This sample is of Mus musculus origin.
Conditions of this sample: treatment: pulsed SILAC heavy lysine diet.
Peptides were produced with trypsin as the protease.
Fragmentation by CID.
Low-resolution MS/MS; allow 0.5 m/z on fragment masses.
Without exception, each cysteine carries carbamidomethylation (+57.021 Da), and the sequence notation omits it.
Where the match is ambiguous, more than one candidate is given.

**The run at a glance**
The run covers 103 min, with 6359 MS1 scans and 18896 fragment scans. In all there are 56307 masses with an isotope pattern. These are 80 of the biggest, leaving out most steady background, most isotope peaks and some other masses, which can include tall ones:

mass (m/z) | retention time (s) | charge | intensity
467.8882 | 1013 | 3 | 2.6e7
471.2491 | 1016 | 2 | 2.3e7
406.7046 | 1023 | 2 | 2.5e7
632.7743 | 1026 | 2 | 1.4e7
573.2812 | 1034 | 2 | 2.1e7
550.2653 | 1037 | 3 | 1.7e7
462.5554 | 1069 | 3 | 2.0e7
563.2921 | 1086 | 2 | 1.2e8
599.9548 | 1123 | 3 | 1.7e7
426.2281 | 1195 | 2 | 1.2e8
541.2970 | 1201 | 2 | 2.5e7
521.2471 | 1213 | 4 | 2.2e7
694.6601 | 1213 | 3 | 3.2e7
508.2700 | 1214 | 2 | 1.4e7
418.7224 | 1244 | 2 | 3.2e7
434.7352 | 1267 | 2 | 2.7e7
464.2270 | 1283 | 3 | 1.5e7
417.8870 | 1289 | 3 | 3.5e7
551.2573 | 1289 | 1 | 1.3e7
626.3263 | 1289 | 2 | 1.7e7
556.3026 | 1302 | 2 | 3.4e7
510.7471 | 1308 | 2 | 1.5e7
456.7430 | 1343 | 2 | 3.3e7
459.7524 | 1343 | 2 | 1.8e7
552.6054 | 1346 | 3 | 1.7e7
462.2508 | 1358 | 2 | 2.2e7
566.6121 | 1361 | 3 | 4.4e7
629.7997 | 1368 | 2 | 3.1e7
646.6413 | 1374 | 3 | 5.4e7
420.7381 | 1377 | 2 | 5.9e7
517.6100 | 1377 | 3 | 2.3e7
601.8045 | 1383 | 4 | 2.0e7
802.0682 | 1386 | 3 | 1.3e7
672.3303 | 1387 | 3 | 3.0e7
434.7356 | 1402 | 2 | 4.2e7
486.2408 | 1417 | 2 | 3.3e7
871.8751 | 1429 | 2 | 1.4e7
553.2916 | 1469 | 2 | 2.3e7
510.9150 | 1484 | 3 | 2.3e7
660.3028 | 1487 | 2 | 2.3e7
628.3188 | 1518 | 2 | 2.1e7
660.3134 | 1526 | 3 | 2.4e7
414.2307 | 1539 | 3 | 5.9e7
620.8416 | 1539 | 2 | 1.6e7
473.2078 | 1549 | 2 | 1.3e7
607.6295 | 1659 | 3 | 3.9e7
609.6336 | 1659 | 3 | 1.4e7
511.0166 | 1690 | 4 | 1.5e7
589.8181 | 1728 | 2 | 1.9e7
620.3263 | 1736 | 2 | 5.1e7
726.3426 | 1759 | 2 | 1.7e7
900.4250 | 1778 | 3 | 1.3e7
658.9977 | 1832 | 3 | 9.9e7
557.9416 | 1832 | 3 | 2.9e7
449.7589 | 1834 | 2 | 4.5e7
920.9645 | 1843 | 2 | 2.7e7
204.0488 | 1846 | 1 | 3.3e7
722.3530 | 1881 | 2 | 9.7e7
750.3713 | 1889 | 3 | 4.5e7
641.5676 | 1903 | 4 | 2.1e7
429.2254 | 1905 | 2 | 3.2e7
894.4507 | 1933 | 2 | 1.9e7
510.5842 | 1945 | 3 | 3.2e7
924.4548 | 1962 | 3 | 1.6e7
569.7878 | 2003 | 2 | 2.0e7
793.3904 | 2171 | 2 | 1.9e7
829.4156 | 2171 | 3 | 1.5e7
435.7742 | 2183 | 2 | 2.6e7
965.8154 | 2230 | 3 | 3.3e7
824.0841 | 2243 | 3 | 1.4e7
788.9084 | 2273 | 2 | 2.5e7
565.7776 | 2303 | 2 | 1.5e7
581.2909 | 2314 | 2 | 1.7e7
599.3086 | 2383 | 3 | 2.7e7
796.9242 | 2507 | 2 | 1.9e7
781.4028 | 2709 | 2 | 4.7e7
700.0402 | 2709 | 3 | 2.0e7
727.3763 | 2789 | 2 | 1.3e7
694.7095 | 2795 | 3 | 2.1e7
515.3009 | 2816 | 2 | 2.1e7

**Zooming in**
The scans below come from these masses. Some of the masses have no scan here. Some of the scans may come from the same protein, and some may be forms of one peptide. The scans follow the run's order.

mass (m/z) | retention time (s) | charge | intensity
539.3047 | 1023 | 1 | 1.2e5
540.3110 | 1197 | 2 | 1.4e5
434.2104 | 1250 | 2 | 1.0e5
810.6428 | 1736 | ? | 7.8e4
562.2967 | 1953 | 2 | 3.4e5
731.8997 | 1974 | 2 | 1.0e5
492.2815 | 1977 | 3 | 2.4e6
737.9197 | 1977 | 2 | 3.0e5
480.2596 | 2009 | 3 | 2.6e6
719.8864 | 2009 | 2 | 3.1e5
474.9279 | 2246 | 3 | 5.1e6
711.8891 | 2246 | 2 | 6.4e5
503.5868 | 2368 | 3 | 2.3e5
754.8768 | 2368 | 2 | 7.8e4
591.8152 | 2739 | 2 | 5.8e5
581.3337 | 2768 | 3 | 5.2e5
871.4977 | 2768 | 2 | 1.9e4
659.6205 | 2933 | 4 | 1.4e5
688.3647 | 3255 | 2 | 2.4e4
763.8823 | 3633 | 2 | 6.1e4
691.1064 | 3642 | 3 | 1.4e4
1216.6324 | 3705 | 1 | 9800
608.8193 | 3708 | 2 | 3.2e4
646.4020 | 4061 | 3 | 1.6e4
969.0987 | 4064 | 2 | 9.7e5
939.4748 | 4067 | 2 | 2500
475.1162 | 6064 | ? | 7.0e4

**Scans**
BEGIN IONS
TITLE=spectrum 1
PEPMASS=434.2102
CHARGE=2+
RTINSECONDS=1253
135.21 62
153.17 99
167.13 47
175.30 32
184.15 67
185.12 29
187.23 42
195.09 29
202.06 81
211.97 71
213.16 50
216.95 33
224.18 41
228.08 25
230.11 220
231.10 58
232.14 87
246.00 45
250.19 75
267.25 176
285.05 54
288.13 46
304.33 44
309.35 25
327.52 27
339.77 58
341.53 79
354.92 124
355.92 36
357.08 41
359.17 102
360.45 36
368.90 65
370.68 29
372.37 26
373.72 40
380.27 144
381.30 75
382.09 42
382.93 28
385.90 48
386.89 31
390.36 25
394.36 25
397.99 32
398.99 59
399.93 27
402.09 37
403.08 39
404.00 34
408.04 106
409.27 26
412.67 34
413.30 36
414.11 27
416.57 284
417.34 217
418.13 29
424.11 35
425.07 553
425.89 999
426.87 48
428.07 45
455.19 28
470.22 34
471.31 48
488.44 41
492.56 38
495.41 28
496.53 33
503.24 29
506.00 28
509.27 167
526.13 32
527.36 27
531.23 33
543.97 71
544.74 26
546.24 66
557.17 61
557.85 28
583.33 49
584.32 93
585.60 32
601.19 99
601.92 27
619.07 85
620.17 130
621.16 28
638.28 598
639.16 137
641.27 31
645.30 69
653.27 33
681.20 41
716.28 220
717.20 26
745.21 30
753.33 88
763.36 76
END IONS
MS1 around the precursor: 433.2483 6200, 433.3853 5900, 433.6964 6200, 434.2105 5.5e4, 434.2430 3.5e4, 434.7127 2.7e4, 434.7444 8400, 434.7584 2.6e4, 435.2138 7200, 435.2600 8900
Putative IDs:
1. NDEELNK(+6.02) (prob. 0.99)
Protein: Histone H2A type 2-A (Hist2h2aa1, Q6GSS7) (or a close relative)
Peak identities:
153.17  y1
202.06  a2
230.11  b2
267.25  y2
359.17  b3
380.27  y3
425.07  precursor-H2O++
509.27  y4
584.32  b5-NH3
601.19  b5
638.28  y5
639.16  y5 isotope
753.33  y6

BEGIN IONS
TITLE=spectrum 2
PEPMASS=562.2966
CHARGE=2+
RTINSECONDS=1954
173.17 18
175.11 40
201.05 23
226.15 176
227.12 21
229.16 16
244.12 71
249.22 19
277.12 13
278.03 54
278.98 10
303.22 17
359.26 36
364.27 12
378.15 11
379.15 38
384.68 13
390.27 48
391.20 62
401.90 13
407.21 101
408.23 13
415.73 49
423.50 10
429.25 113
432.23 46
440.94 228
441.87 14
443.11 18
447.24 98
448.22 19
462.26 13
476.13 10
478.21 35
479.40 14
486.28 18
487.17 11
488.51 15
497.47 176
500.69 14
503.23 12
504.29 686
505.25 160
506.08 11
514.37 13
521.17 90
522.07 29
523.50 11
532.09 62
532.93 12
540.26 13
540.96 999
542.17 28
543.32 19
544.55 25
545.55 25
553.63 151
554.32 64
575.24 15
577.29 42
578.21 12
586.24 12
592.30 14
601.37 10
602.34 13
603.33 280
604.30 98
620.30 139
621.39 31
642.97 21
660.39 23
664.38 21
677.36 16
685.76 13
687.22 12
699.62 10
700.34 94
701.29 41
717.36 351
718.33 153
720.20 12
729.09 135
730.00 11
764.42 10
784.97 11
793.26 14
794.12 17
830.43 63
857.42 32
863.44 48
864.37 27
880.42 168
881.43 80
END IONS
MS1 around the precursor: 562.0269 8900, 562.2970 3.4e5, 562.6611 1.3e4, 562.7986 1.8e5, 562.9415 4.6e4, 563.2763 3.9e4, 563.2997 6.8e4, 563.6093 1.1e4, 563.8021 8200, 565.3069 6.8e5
Putative IDs:
1. (+43.01)-SLYNVGGSKR (prob. 0.90)
Protein: Keratin, type II cytoskeletal 5 (Krt5, Q922U2) (or a close relative)
Peak identities:
175.11  y1
226.15  b2-H2O
244.12  b2
359.26  y7++
379.15  a3
390.27  y3
407.21  b3
408.23  b3 isotope
429.25  y4-H2O
440.94  y8++
447.24  y4
448.22  y4 isotope
497.47  y9++
504.29  y5
505.25  y5 isotope
521.17  b4
522.07  b4 isotope
603.33  y6
604.30  y6 isotope
620.30  b5
621.39  b5 isotope
660.39  b6-NH3
700.34  y7-NH3
701.29  y7-NH3 isotope
717.36  y7
718.33  y7 isotope
863.44  y8-NH3
864.37  y8-NH3 isotope
880.42  y8
881.43  y8 isotope

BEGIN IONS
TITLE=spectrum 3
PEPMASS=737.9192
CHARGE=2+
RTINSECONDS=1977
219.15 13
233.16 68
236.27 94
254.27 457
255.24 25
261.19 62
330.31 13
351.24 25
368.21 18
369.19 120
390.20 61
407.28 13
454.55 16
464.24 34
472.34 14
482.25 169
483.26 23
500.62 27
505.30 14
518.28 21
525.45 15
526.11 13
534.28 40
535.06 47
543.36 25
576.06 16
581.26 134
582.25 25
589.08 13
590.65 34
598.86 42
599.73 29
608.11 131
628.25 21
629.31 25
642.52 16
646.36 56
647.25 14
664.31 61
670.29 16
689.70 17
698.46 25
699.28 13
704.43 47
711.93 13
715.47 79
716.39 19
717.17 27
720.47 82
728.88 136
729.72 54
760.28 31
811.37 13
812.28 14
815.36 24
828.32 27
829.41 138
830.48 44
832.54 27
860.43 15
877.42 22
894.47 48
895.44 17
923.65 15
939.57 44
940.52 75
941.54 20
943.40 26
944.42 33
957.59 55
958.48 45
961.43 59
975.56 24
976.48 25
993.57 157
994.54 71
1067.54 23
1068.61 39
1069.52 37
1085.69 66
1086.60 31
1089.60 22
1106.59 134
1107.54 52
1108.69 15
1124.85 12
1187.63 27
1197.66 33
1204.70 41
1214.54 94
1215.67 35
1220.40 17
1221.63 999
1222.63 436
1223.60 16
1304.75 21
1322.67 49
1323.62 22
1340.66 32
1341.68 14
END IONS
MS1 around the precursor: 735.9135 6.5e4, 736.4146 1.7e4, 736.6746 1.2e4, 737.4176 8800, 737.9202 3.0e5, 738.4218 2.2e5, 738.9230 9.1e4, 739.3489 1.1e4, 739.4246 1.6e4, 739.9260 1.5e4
Putative IDs:
1. FLEQQNK(+6.02)VLDTK(+6.02) (prob. 0.99)
Protein: Keratin, type II cytoskeletal 5 (Krt5, Q922U2) (or a close relative)
Peak identities:
233.16  a2
236.27  y2-H2O
254.27  y2
261.19  b2
351.24  y3-H2O
369.19  y3
390.20  b3
464.24  y4-H2O
482.25  y4
483.26  y4 isotope
518.28  b4
543.36  y9++
581.26  y5
582.25  y5 isotope
608.11  y10++
628.25  b5-H2O
629.31  b5-NH3
646.36  b5
647.25  b5 isotope
698.46  y6-NH3
699.28  y6-NH3 isotope
715.47  y6
716.39  y6 isotope
728.88  precursor-H2O++
760.28  b6
829.41  y7
830.48  y7 isotope
877.42  b7-NH3
894.47  b7
895.44  b7 isotope
939.57  y8-H2O
940.52  y8-NH3
941.54  y8-NH3 isotope
957.59  y8
975.56  b8-H2O
976.48  b8-NH3
993.57  b8
994.54  b8 isotope
1067.54  y9-H2O
1068.61  y9-NH3
1085.69  y9
1086.60  y9 isotope
1089.60  b9-NH3
1106.59  b9
1107.54  b9 isotope
1197.66  y10-NH3
1204.70  b10-NH3
1214.54  y10
1215.67  y10 isotope
1221.63  b10
1222.63  b10 isotope
1304.75  b11-H2O
1322.67  b11
1323.62  b11 isotope

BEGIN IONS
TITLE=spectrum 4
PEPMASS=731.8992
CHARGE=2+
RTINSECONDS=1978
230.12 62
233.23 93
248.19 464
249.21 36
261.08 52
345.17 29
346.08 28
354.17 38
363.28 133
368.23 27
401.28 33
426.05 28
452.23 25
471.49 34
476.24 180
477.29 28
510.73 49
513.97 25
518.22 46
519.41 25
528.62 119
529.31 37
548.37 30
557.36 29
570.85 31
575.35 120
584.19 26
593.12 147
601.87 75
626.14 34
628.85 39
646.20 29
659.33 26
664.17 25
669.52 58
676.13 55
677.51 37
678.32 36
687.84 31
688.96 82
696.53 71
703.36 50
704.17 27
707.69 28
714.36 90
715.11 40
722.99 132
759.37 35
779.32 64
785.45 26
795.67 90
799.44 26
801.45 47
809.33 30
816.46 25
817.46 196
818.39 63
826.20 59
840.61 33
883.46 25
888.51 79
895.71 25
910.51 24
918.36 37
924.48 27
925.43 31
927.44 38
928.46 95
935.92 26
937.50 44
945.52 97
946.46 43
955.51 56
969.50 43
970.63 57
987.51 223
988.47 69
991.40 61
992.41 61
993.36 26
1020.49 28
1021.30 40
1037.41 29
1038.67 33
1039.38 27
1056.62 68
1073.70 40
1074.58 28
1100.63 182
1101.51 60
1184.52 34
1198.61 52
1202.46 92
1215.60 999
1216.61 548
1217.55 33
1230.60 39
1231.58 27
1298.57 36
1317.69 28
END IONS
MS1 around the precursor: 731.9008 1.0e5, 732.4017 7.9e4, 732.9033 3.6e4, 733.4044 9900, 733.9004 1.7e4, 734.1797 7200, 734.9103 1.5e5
Against scan 3, the neutral mass is about 12.04 Da lighter. Recurring here: that scan's b2 and b4. Shifted by that mass: scan 3's y6 to 703.36, y7 to 817.46, y8 to 945.52, y10 to 1202.46.
Putative IDs:
1. FLEQQNKVLDTK (prob. 0.99)
Protein: Keratin, type II cytoskeletal 5 (Krt5, Q922U2) (or a close relative)
Peak identities:
230.12  y2-H2O
233.23  a2
248.19  y2
261.08  b2
345.17  y3-H2O
363.28  y3
476.24  y4
477.29  y4 isotope
518.22  b4
557.36  y5-H2O
575.35  y5
703.36  y6
704.17  y6 isotope
722.99  precursor-H2O++
799.44  y7-H2O
817.46  y7
818.39  y7 isotope
888.51  b7
928.46  y8-NH3
945.52  y8
946.46  y8 isotope
969.50  b8-H2O
987.51  b8
988.47  b8 isotope
1100.63  b9
1101.51  b9 isotope
1198.61  b10-NH3
1202.46  y10
1215.60  b10
1216.61  b10 isotope

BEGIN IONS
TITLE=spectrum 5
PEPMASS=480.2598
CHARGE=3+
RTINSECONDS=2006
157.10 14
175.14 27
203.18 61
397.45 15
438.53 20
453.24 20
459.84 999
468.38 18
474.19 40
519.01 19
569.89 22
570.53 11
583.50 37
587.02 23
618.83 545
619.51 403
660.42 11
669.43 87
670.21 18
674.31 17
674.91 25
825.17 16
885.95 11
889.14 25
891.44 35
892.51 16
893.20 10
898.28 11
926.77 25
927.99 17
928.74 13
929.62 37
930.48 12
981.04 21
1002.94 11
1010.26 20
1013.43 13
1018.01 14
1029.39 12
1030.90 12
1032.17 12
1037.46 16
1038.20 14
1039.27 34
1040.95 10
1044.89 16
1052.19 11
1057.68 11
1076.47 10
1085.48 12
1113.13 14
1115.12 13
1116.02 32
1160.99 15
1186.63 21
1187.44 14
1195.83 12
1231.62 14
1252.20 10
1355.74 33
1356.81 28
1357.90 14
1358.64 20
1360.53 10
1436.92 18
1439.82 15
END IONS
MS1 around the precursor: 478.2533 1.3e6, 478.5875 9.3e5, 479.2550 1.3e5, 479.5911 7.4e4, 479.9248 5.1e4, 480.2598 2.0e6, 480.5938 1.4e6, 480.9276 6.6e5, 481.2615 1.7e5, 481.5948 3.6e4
Putative IDs:
1. TTAENEFVM(+15.99)LK(+6.02)K(+6.02) (prob. 0.99)
Protein: Keratin, type II cytoskeletal 5 (Krt5, Q922U2) (or a close relative)
Peak identities:
175.14  a2
203.18  b2
583.50  y9++
618.83  y10++
669.43  y11++
1039.27  b9

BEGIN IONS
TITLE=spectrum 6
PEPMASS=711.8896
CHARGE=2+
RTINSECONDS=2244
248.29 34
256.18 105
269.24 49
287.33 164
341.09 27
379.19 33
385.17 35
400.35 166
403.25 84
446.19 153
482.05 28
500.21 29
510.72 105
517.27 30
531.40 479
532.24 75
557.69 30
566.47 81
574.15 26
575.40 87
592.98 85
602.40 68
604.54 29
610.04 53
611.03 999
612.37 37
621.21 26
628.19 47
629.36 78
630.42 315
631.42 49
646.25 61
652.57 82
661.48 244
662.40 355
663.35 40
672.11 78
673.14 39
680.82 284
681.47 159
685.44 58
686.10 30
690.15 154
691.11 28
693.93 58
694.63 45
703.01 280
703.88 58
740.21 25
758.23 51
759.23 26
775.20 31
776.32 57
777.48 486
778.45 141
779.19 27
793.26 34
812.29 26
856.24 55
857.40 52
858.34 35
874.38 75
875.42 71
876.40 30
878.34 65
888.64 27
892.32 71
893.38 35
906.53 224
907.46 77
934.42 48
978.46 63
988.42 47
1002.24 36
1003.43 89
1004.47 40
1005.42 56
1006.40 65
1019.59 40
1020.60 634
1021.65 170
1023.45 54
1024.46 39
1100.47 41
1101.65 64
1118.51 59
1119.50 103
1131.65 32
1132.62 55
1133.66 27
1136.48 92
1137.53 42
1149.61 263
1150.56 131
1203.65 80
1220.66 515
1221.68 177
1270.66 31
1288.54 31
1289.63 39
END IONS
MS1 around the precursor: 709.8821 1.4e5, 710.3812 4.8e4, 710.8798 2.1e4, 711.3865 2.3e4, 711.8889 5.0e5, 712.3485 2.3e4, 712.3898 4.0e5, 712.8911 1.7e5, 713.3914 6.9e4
Relative to scan 5, this peptide measures about 15.99 Da lighter. Shifted by that mass, divided by the ion's charge: scan 5's b9 to 1023.45, y9++ to 575.40, y10++ to 611.03, y11++ to 661.48.
Putative IDs:
1. TTAENEFVMLK(+6.02)K(+6.02) (prob. 0.99)
Protein: Keratin, type II cytoskeletal 5 (Krt5, Q922U2) (or a close relative)
Peak identities:
256.18  b3-H2O
269.24  y2-H2O
287.33  y2
385.17  b4-H2O
400.35  y3
403.25  b4
500.21  b5-NH3
510.72  y8++
517.27  b5
531.40  y4
532.24  y4 isotope
566.47  y9-H2O++
575.40  y9++
611.03  y10++
612.37  y5-H2O
628.19  b6-H2O
630.42  y5
631.42  y5 isotope
646.25  b6
652.57  y11-H2O++
661.48  y11++
703.01  precursor-H2O++
776.32  b7-NH3
777.48  y6
778.45  y6 isotope
793.26  b7
874.38  b8-H2O
892.32  b8
893.38  b8 isotope
906.53  y7
907.46  y7 isotope
1005.42  b9-H2O
1006.40  b9-NH3
1020.60  y8
1021.65  y8 isotope
1023.45  b9
1024.46  b9 isotope
1118.51  b10-H2O
1119.50  b10-NH3
1131.65  y9-H2O
1132.62  y9-NH3
1133.66  y9-NH3 isotope
1136.48  b10
1137.53  b10 isotope
1149.61  y9
1150.56  y9 isotope
1203.65  y10-NH3
1220.66  y10
1221.68  y10 isotope
1270.66  b11

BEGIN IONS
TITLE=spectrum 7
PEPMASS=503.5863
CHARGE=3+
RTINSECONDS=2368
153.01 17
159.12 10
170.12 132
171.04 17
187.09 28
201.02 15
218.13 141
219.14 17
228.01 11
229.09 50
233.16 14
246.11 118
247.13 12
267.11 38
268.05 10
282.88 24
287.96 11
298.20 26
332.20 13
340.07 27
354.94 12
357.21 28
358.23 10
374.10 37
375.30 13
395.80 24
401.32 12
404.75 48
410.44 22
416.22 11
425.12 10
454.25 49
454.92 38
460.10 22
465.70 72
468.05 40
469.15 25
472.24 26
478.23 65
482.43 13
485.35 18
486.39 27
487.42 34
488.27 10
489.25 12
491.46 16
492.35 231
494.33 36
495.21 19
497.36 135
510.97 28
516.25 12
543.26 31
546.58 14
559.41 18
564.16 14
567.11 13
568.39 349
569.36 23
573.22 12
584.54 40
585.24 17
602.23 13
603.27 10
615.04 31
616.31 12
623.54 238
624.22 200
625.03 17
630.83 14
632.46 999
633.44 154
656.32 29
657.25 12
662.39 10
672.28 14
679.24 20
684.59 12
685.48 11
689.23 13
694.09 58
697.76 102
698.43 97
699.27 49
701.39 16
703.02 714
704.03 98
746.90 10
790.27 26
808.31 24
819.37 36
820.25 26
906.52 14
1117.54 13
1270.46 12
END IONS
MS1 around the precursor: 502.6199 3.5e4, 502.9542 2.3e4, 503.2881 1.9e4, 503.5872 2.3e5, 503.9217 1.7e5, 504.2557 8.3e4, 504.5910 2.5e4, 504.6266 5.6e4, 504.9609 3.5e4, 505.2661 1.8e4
Putative IDs:
1. NMQDLVEDYK(+6.02)NK(+6.02) (prob. 0.99)
Protein: Keratin, type II cytoskeletal 5 (Krt5, Q922U2) (or a close relative)
Peak identities:
218.13  a2
229.09  b2-NH3
246.11  b2
267.11  y2
282.88  y4++
357.21  b3-NH3
374.10  b3
375.30  b3 isotope
395.80  y6-H2O++
404.75  y6++
454.25  y7++
465.70  y11+++
472.24  b4-NH3
510.97  y8++
568.39  y9++
623.54  y10-H2O++
632.46  y10++
697.76  y11++
808.31  y6

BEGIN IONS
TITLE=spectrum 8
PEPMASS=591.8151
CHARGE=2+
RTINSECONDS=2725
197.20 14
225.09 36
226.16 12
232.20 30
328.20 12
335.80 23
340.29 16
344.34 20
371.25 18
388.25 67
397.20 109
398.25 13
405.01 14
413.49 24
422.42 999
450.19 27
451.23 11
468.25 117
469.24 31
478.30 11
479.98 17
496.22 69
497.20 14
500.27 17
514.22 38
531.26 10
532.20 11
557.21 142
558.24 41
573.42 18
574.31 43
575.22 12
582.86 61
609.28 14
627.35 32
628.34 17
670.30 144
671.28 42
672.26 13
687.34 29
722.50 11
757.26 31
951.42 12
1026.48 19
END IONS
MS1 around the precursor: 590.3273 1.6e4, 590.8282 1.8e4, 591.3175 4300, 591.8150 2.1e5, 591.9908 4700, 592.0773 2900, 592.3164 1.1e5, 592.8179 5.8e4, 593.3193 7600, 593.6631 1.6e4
Putative IDs:
1. (-17.03)-QLDGVLGERGR (prob. 0.99)
Protein: Keratin, type II cytoskeletal 5 (Krt5, Q922U2) (or a close relative)
Peak identities:
225.09  b2
232.20  y2
344.34  y6++
388.25  y3
397.20  b4
398.25  b4 isotope
422.42  y8++
468.25  a5
496.22  b5
497.20  b5 isotope
557.21  y5-NH3
558.24  y5-NH3 isotope
574.31  y5
575.22  y5 isotope
582.86  precursor-H2O++
609.28  b6
670.30  y6-NH3
671.28  y6-NH3 isotope
687.34  y6

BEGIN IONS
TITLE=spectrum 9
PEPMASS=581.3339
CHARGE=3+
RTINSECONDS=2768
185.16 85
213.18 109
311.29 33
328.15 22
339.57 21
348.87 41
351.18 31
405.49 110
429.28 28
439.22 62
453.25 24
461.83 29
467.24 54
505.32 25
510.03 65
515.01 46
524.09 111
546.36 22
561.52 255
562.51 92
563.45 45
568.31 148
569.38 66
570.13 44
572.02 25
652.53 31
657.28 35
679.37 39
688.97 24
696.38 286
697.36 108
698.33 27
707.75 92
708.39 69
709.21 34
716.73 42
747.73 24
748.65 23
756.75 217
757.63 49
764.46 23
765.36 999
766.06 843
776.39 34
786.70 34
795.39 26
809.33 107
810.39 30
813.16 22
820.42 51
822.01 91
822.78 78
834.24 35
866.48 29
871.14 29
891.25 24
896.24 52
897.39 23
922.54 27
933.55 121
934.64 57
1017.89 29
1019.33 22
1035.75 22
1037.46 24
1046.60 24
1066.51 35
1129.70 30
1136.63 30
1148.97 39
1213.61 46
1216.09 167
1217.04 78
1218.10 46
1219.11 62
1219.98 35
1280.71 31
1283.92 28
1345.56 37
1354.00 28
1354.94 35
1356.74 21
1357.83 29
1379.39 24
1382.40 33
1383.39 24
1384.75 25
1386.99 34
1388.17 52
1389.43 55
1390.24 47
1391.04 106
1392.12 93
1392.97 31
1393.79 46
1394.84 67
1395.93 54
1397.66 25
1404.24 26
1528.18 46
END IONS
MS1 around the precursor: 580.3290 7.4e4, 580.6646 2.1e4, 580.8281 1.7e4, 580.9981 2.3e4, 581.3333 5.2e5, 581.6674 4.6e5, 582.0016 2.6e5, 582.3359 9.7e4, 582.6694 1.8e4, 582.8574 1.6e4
Putative IDs:
1. VLDTK(+6.02)WALLQEQGTK(+6.02) (prob. 0.99)
Protein: Keratin, type II cytoskeletal 5 (Krt5, Q922U2) (or a close relative)
Peak identities:
185.16  a2
213.18  b2
311.29  y3
328.15  b3
405.49  y7++
429.28  b4
439.22  y4
461.83  y8++
467.24  b8++
524.09  b9++
546.36  b5-NH3
568.31  y5
569.38  y5 isotope
652.53  b11++
679.37  y6-NH3
696.38  y6
697.36  y6 isotope
756.75  y13-H2O++ or y13-NH3++
765.36  y13++
795.39  b14++
809.33  y7
810.39  y7 isotope
820.42  b7
822.01  y14++
922.54  y8
933.55  b8
934.64  b8 isotope
1046.60  b9

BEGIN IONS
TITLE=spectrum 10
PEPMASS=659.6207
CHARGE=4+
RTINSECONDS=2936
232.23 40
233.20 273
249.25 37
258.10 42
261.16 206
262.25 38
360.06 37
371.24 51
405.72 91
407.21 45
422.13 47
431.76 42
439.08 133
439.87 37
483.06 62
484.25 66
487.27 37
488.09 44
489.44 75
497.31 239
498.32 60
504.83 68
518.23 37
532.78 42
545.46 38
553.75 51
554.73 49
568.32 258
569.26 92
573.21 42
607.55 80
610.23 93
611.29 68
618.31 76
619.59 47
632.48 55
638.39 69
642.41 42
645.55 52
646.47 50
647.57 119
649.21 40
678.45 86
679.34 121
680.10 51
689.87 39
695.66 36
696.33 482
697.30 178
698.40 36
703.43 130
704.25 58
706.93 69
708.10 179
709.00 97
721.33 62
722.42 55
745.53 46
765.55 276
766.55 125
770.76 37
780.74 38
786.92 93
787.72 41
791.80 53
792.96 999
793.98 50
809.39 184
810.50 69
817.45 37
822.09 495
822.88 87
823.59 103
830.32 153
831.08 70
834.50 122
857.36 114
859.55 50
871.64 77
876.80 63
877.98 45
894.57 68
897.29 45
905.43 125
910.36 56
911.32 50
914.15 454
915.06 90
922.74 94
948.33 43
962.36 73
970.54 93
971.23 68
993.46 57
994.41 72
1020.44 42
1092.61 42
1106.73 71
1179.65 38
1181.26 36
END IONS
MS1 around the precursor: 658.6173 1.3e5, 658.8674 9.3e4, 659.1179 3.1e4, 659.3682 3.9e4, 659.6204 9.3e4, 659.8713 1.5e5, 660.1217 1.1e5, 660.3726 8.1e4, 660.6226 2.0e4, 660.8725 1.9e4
Compared with scan 9, this peptide measures about 893.47 Da heavier. The peaks in common include scan 9's y5, y6, y7 and y13++. Shifted by that mass, divided by the ion's charge: scan 9's b2 to 1106.73 (b9 here), b8++ to 914.15 (b15++ here), b9++ to 970.54 (b16++ here).
Putative IDs:
1. FLEQQNK(+6.02)VLDTK(+6.02)WALLQEQGTK(+6.02) (prob. 0.99)
Protein: Keratin, type II cytoskeletal 5 (Krt5, Q922U2) (or a close relative)
Peak identities:
233.20  a2
261.16  b2
497.31  b8++ or y9++
518.23  b4
568.32  y5
569.26  y5 isotope
647.57  b16+++
679.34  y6-NH3
696.33  y6
697.30  y6 isotope
708.10  y12++
765.55  y13++
809.39  y7
810.50  y7 isotope
822.09  y14++ or b13++
830.32  y21+++
857.36  b14++
894.57  b7
914.15  b15++
970.54  b16++
1106.73  b9
1179.65  y10

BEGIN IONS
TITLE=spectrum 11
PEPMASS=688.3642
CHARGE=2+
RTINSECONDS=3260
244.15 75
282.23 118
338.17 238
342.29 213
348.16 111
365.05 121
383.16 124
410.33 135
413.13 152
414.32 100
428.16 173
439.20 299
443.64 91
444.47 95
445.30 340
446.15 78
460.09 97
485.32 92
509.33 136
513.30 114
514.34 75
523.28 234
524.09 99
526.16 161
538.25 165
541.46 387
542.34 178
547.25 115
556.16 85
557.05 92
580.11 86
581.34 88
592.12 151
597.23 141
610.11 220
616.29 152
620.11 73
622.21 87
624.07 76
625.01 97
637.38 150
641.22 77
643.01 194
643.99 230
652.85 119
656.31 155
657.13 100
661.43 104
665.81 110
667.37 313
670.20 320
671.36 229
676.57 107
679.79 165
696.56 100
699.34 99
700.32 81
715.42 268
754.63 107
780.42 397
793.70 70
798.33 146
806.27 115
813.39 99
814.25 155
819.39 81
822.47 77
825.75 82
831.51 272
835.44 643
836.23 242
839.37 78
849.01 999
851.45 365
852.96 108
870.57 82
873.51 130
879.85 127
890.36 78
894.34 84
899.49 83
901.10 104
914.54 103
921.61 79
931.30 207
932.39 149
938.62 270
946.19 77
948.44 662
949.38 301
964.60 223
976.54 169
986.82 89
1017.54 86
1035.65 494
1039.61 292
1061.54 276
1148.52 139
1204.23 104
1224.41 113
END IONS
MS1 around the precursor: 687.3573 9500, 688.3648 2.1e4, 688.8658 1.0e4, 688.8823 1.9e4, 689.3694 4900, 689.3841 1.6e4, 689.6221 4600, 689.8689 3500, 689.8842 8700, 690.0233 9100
Putative IDs:
1. TAAALLDQFYEK(+6.02) (prob. 0.99)
Protein: Sushi-repeat-containing protein SRPX (Srpx, Q9R0M3)
Peak identities:
244.15  b3
282.23  y2
410.33  b5-H2O
428.16  b5 or y3-NH3
445.30  y3
446.15  y3 isotope
523.28  b6-H2O
524.09  b6-H2O isotope
541.46  b6
542.34  b6 isotope
656.31  b7
835.44  y6
914.54  b9-NH3
948.44  y7
949.38  y7 isotope
1061.54  y8

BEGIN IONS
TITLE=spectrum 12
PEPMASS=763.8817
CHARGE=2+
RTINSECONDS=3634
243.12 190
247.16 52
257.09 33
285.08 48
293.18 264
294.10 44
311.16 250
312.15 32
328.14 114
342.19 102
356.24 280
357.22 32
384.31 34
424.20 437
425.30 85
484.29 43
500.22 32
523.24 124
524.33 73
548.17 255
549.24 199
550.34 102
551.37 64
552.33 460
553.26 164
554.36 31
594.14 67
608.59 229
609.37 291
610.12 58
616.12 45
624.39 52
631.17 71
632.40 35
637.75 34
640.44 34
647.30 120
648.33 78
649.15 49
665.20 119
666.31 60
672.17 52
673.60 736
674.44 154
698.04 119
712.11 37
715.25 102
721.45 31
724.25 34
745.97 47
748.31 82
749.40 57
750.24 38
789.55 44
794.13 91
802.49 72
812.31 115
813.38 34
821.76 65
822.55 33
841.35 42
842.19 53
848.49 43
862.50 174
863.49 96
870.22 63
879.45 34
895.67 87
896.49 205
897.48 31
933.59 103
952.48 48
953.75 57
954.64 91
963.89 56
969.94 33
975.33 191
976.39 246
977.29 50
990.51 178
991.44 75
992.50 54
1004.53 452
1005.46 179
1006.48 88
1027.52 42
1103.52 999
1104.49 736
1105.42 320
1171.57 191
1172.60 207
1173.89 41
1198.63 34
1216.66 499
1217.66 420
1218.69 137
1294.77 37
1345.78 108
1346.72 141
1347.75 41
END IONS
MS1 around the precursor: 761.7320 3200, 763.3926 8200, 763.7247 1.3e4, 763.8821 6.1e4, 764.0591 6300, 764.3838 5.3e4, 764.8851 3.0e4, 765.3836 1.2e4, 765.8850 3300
Putative IDs:
1. VGAGAPVYM(+15.99)AAVLEY (prob. 0.99)
Protein: Histone H2A type 2-A (Hist2h2aa1, Q6GSS7) (or a close relative)
Peak identities:
257.09  a4
285.08  b4
293.18  y2-H2O
311.16  y2
328.14  a5
356.24  b5
357.22  b5 isotope
424.20  y3
523.24  y4
552.33  b7
553.26  b7 isotope
647.30  y6-H2O
715.25  b8
812.31  y7
813.38  y7 isotope
862.50  b9
863.49  b9 isotope
933.59  b10
975.33  y8
1004.53  b11
1005.46  b11 isotope
1103.52  b12
1104.49  b12 isotope
1171.57  y10
1198.63  b13-H2O
1216.66  b13
1217.66  b13 isotope
1345.78  b14

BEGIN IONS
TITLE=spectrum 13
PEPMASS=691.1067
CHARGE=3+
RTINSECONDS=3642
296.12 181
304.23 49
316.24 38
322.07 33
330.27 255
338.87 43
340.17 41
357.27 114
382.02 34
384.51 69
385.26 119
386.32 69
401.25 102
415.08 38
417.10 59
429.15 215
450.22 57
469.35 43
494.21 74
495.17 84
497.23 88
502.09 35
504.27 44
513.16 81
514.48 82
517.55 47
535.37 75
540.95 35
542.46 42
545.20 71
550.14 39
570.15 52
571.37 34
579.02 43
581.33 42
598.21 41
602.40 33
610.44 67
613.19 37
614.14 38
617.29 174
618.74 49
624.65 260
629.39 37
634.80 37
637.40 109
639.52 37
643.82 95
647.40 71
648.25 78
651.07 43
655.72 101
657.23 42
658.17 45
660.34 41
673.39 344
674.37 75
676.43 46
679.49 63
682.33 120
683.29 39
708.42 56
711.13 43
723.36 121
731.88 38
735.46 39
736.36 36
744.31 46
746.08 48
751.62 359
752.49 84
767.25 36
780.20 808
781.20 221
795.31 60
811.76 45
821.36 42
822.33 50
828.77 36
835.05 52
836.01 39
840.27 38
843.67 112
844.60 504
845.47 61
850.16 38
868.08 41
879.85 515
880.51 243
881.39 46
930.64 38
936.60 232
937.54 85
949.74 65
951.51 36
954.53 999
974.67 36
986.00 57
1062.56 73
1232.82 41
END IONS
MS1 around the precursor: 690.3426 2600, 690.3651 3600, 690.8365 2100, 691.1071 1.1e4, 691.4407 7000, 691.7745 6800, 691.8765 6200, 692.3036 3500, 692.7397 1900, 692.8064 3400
Putative IDs:
1. VTIAQGGVLPNIQAVLLPK(+6.02)K(+6.02) (prob. 0.99)
Protein: Histone H2A type 2-A (Hist2h2aa1, Q6GSS7) (or a close relative)
Peak identities:
296.12  b3-H2O
357.27  a4
385.26  b4
495.17  b5-H2O
497.23  y4
513.16  b5
570.15  b6
610.44  y5
617.29  y11++
624.65  y18+++
637.40  b13-H2O++
673.39  y12++
682.33  b14++
723.36  y13++
751.62  y14++
780.20  y15++
879.85  y17++
936.60  b10 or y18++
1232.82  y11

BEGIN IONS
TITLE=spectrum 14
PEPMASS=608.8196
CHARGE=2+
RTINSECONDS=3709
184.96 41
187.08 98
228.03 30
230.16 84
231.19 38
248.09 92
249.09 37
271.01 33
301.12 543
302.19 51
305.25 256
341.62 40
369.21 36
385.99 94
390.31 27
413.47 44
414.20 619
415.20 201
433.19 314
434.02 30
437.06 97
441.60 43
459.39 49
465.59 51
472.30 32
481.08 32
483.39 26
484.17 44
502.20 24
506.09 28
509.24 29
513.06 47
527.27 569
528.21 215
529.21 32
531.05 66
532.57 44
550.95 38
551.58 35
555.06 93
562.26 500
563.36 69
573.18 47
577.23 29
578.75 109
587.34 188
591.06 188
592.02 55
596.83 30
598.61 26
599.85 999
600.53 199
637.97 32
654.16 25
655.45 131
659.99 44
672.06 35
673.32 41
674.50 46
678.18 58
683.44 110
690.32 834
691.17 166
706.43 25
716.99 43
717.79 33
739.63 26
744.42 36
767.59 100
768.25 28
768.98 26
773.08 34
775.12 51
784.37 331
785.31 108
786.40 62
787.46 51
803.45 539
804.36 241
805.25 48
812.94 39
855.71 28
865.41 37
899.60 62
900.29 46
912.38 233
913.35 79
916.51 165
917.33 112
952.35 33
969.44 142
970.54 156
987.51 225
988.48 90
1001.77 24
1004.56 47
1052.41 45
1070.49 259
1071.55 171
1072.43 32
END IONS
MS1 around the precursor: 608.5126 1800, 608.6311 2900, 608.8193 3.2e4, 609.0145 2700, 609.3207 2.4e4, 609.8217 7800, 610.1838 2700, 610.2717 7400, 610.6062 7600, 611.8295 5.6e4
Putative IDs:
1. (+43.01)-WALLQEQGTK (prob. 0.90)
Protein: Keratin, type II cytoskeletal 5 (Krt5, Q922U2) (or a close relative)
Peak identities:
230.16  b1 or y2-H2O
248.09  y2
301.12  b2
305.25  y3
414.20  b3
433.19  y4
434.02  y4 isotope
509.24  b4-H2O
527.27  b4
528.21  b4 isotope
562.26  y5
563.36  y5 isotope
599.85  precursor-H2O++
655.45  b5
673.32  y6-NH3
690.32  y6
691.17  y6 isotope
784.37  b6
785.31  b6 isotope
803.45  y7
804.36  y7 isotope
912.38  b7
913.35  b7 isotope
916.51  y8
917.33  y8 isotope
952.35  b8-NH3
969.44  b8
970.54  y9-NH3
987.51  y9
988.48  y9 isotope
1052.41  b9-H2O
1070.49  b9
1071.55  b9 isotope

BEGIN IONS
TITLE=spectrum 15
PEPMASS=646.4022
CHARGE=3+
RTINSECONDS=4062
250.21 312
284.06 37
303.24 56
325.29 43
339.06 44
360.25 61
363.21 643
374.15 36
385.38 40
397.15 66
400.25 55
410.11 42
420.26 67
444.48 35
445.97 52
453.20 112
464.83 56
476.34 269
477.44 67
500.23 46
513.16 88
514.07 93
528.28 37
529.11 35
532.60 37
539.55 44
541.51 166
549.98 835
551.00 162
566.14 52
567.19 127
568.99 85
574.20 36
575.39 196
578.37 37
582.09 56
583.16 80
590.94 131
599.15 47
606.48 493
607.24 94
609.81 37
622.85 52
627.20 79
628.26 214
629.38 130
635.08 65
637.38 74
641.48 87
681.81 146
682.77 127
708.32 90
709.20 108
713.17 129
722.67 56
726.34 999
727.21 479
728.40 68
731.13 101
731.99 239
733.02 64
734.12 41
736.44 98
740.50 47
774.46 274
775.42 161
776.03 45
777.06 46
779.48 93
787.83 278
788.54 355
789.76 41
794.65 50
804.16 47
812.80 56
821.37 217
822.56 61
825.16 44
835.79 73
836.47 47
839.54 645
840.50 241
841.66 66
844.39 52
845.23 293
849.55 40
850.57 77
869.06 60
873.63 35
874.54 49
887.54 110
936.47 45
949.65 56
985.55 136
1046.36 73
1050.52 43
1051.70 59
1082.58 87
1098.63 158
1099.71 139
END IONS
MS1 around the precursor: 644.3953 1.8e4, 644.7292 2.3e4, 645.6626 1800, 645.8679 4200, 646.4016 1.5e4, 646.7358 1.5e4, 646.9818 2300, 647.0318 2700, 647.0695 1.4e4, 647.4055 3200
Relative to scan 13, the neutral mass is about 134.11 Da lighter. Recurring here: that scan's b5. Shifted by that mass, divided by the ion's charge: that scan's y4 to 363.21 (y3 here), y5 to 476.34 (y4 here), y11 to 1098.63 (y10 here), y11++ to 549.98 (y10++ here), y12++ to 606.48 (y11++ here).
Putative IDs:
1. VTIAQGGVLPNIQAVLLPK(+6.02) (prob. 0.99)
Protein: Histone H2A type 2-A (Hist2h2aa1, Q6GSS7) (or a close relative)
Peak identities:
250.21  y2
363.21  y3
420.26  b9++
476.34  y4
477.44  y4 isotope
513.16  b5
549.98  y10++
575.39  y5
606.48  y11++
681.81  b14++
708.32  b8-H2O
713.17  y14++
726.34  b8
727.21  b8 isotope
774.46  y7
775.42  y7 isotope
777.06  y15++
787.83  b16++
839.54  b9
840.50  b9 isotope
869.06  y17++
887.54  y8
936.47  b10
1050.52  b11
1098.63  y10
1099.71  y10 isotope

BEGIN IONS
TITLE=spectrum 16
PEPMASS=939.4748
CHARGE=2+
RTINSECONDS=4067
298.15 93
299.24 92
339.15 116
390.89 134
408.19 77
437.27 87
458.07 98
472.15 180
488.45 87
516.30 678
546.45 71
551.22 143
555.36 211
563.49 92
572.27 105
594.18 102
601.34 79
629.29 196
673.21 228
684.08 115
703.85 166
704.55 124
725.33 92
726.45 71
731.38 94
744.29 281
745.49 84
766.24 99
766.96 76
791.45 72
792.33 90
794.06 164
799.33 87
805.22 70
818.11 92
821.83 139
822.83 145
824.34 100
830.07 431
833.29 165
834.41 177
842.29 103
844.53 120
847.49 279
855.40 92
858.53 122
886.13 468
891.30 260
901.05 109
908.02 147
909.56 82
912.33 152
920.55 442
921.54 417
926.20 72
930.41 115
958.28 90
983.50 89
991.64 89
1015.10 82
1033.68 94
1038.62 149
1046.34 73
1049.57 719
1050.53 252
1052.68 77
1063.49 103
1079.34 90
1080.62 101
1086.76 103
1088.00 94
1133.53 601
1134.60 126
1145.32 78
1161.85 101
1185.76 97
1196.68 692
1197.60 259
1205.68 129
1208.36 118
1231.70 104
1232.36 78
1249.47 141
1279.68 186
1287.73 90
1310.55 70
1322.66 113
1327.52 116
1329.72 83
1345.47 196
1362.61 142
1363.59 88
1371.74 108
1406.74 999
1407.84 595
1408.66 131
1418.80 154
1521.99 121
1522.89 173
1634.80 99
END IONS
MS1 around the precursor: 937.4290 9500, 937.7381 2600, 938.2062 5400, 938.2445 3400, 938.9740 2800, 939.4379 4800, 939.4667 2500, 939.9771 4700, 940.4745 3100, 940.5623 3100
Putative IDs:
1. Q(+0.98)NLDPLFEQYINNLR (prob. 0.85)
2. QN(+0.98)LDPLFEQYINNLR (prob. 0.15)
Protein: Keratin, type II cytoskeletal 5 (Krt5, Q922U2) (or a close relative)
Peak identities, assuming the first:
339.15  b3-H2O
472.15  b4
516.30  y4
551.22  b5-H2O
629.29  y5
703.85  y11++
792.33  y6
818.11  y13++
920.55  y7
958.28  b8
1049.57  y8
1050.53  y8 isotope
1196.68  y9
1197.60  y9 isotope
1232.36  b10-NH3
1249.47  b10
1362.61  b11
1363.59  b11 isotope
1406.74  y11
1407.84  y11 isotope
1634.80  y13

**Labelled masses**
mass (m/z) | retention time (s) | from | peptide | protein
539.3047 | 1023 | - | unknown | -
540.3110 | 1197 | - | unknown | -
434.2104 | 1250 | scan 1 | NDEELNK(+6.02) | Hist2h2aa1 (or a close relative)
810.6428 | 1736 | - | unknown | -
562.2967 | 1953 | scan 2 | (+43.01)-SLYNVGGSKR | Krt5 (or a close relative)
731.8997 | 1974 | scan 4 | FLEQQNKVLDTK | Krt5 (or a close relative)
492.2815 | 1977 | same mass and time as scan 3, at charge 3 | FLEQQNK(+6.02)VLDTK(+6.02) | Krt5 (or a close relative)
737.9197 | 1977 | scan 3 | FLEQQNK(+6.02)VLDTK(+6.02) | Krt5 (or a close relative)
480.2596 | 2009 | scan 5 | TTAENEFVM(+15.99)LK(+6.02)K(+6.02) | Krt5 (or a close relative)
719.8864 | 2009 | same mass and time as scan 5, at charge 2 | TTAENEFVM(+15.99)LK(+6.02)K(+6.02) | Krt5 (or a close relative)
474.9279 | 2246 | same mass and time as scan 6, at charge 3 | TTAENEFVMLK(+6.02)K(+6.02) | Krt5 (or a close relative)
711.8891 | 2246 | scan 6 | TTAENEFVMLK(+6.02)K(+6.02) | Krt5 (or a close relative)
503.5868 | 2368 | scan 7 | NMQDLVEDYK(+6.02)NK(+6.02) | Krt5 (or a close relative)
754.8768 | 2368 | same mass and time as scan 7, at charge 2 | NMQDLVEDYK(+6.02)NK(+6.02) | Krt5 (or a close relative)
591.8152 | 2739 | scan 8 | (-17.03)-QLDGVLGERGR | Krt5 (or a close relative)
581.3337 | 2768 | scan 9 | VLDTK(+6.02)WALLQEQGTK(+6.02) | Krt5 (or a close relative)
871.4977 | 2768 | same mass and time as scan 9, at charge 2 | VLDTK(+6.02)WALLQEQGTK(+6.02) | Krt5 (or a close relative)
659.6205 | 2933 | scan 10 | FLEQQNK(+6.02)VLDTK(+6.02)WALLQEQGTK(+6.02) | Krt5 (or a close relative)
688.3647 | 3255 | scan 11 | TAAALLDQFYEK(+6.02) | Srpx
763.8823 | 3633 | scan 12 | VGAGAPVYM(+15.99)AAVLEY | Hist2h2aa1 (or a close relative)
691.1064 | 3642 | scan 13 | VTIAQGGVLPNIQAVLLPK(+6.02)K(+6.02) | Hist2h2aa1 (or a close relative)
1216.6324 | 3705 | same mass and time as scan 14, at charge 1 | (+43.01)-WALLQEQGTK | Krt5 (or a close relative)
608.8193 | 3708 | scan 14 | (+43.01)-WALLQEQGTK | Krt5 (or a close relative)
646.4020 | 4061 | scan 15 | VTIAQGGVLPNIQAVLLPK(+6.02) | Hist2h2aa1 (or a close relative)
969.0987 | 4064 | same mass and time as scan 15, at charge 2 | VTIAQGGVLPNIQAVLLPK(+6.02) | Hist2h2aa1 (or a close relative)
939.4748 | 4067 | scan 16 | Q(+0.98)NLDPLFEQYINNLR (site uncertain) | Krt5 (or a close relative)
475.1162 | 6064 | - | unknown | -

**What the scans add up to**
- Scans 1, 12, 13 and 15: 4 peptides of Histone H2A type 2-A (Hist2h2aa1, Q6GSS7). These scans cover residues 44-58, 90-96 and 101-120 of its 130 residues. Each could also come from a close relative.
- Scans 2, 3, 4, 5, 6, 7, 8, 9, 10, 14 and 16: 9 peptides of Keratin, type II cytoskeletal 5 (Krt5, Q922U2). These scans cover residues 61-70, 182-203, 207-221, 223-233, 240-251 and 260-271 of its 580 residues. 4 of the peptides could also come from a close relative.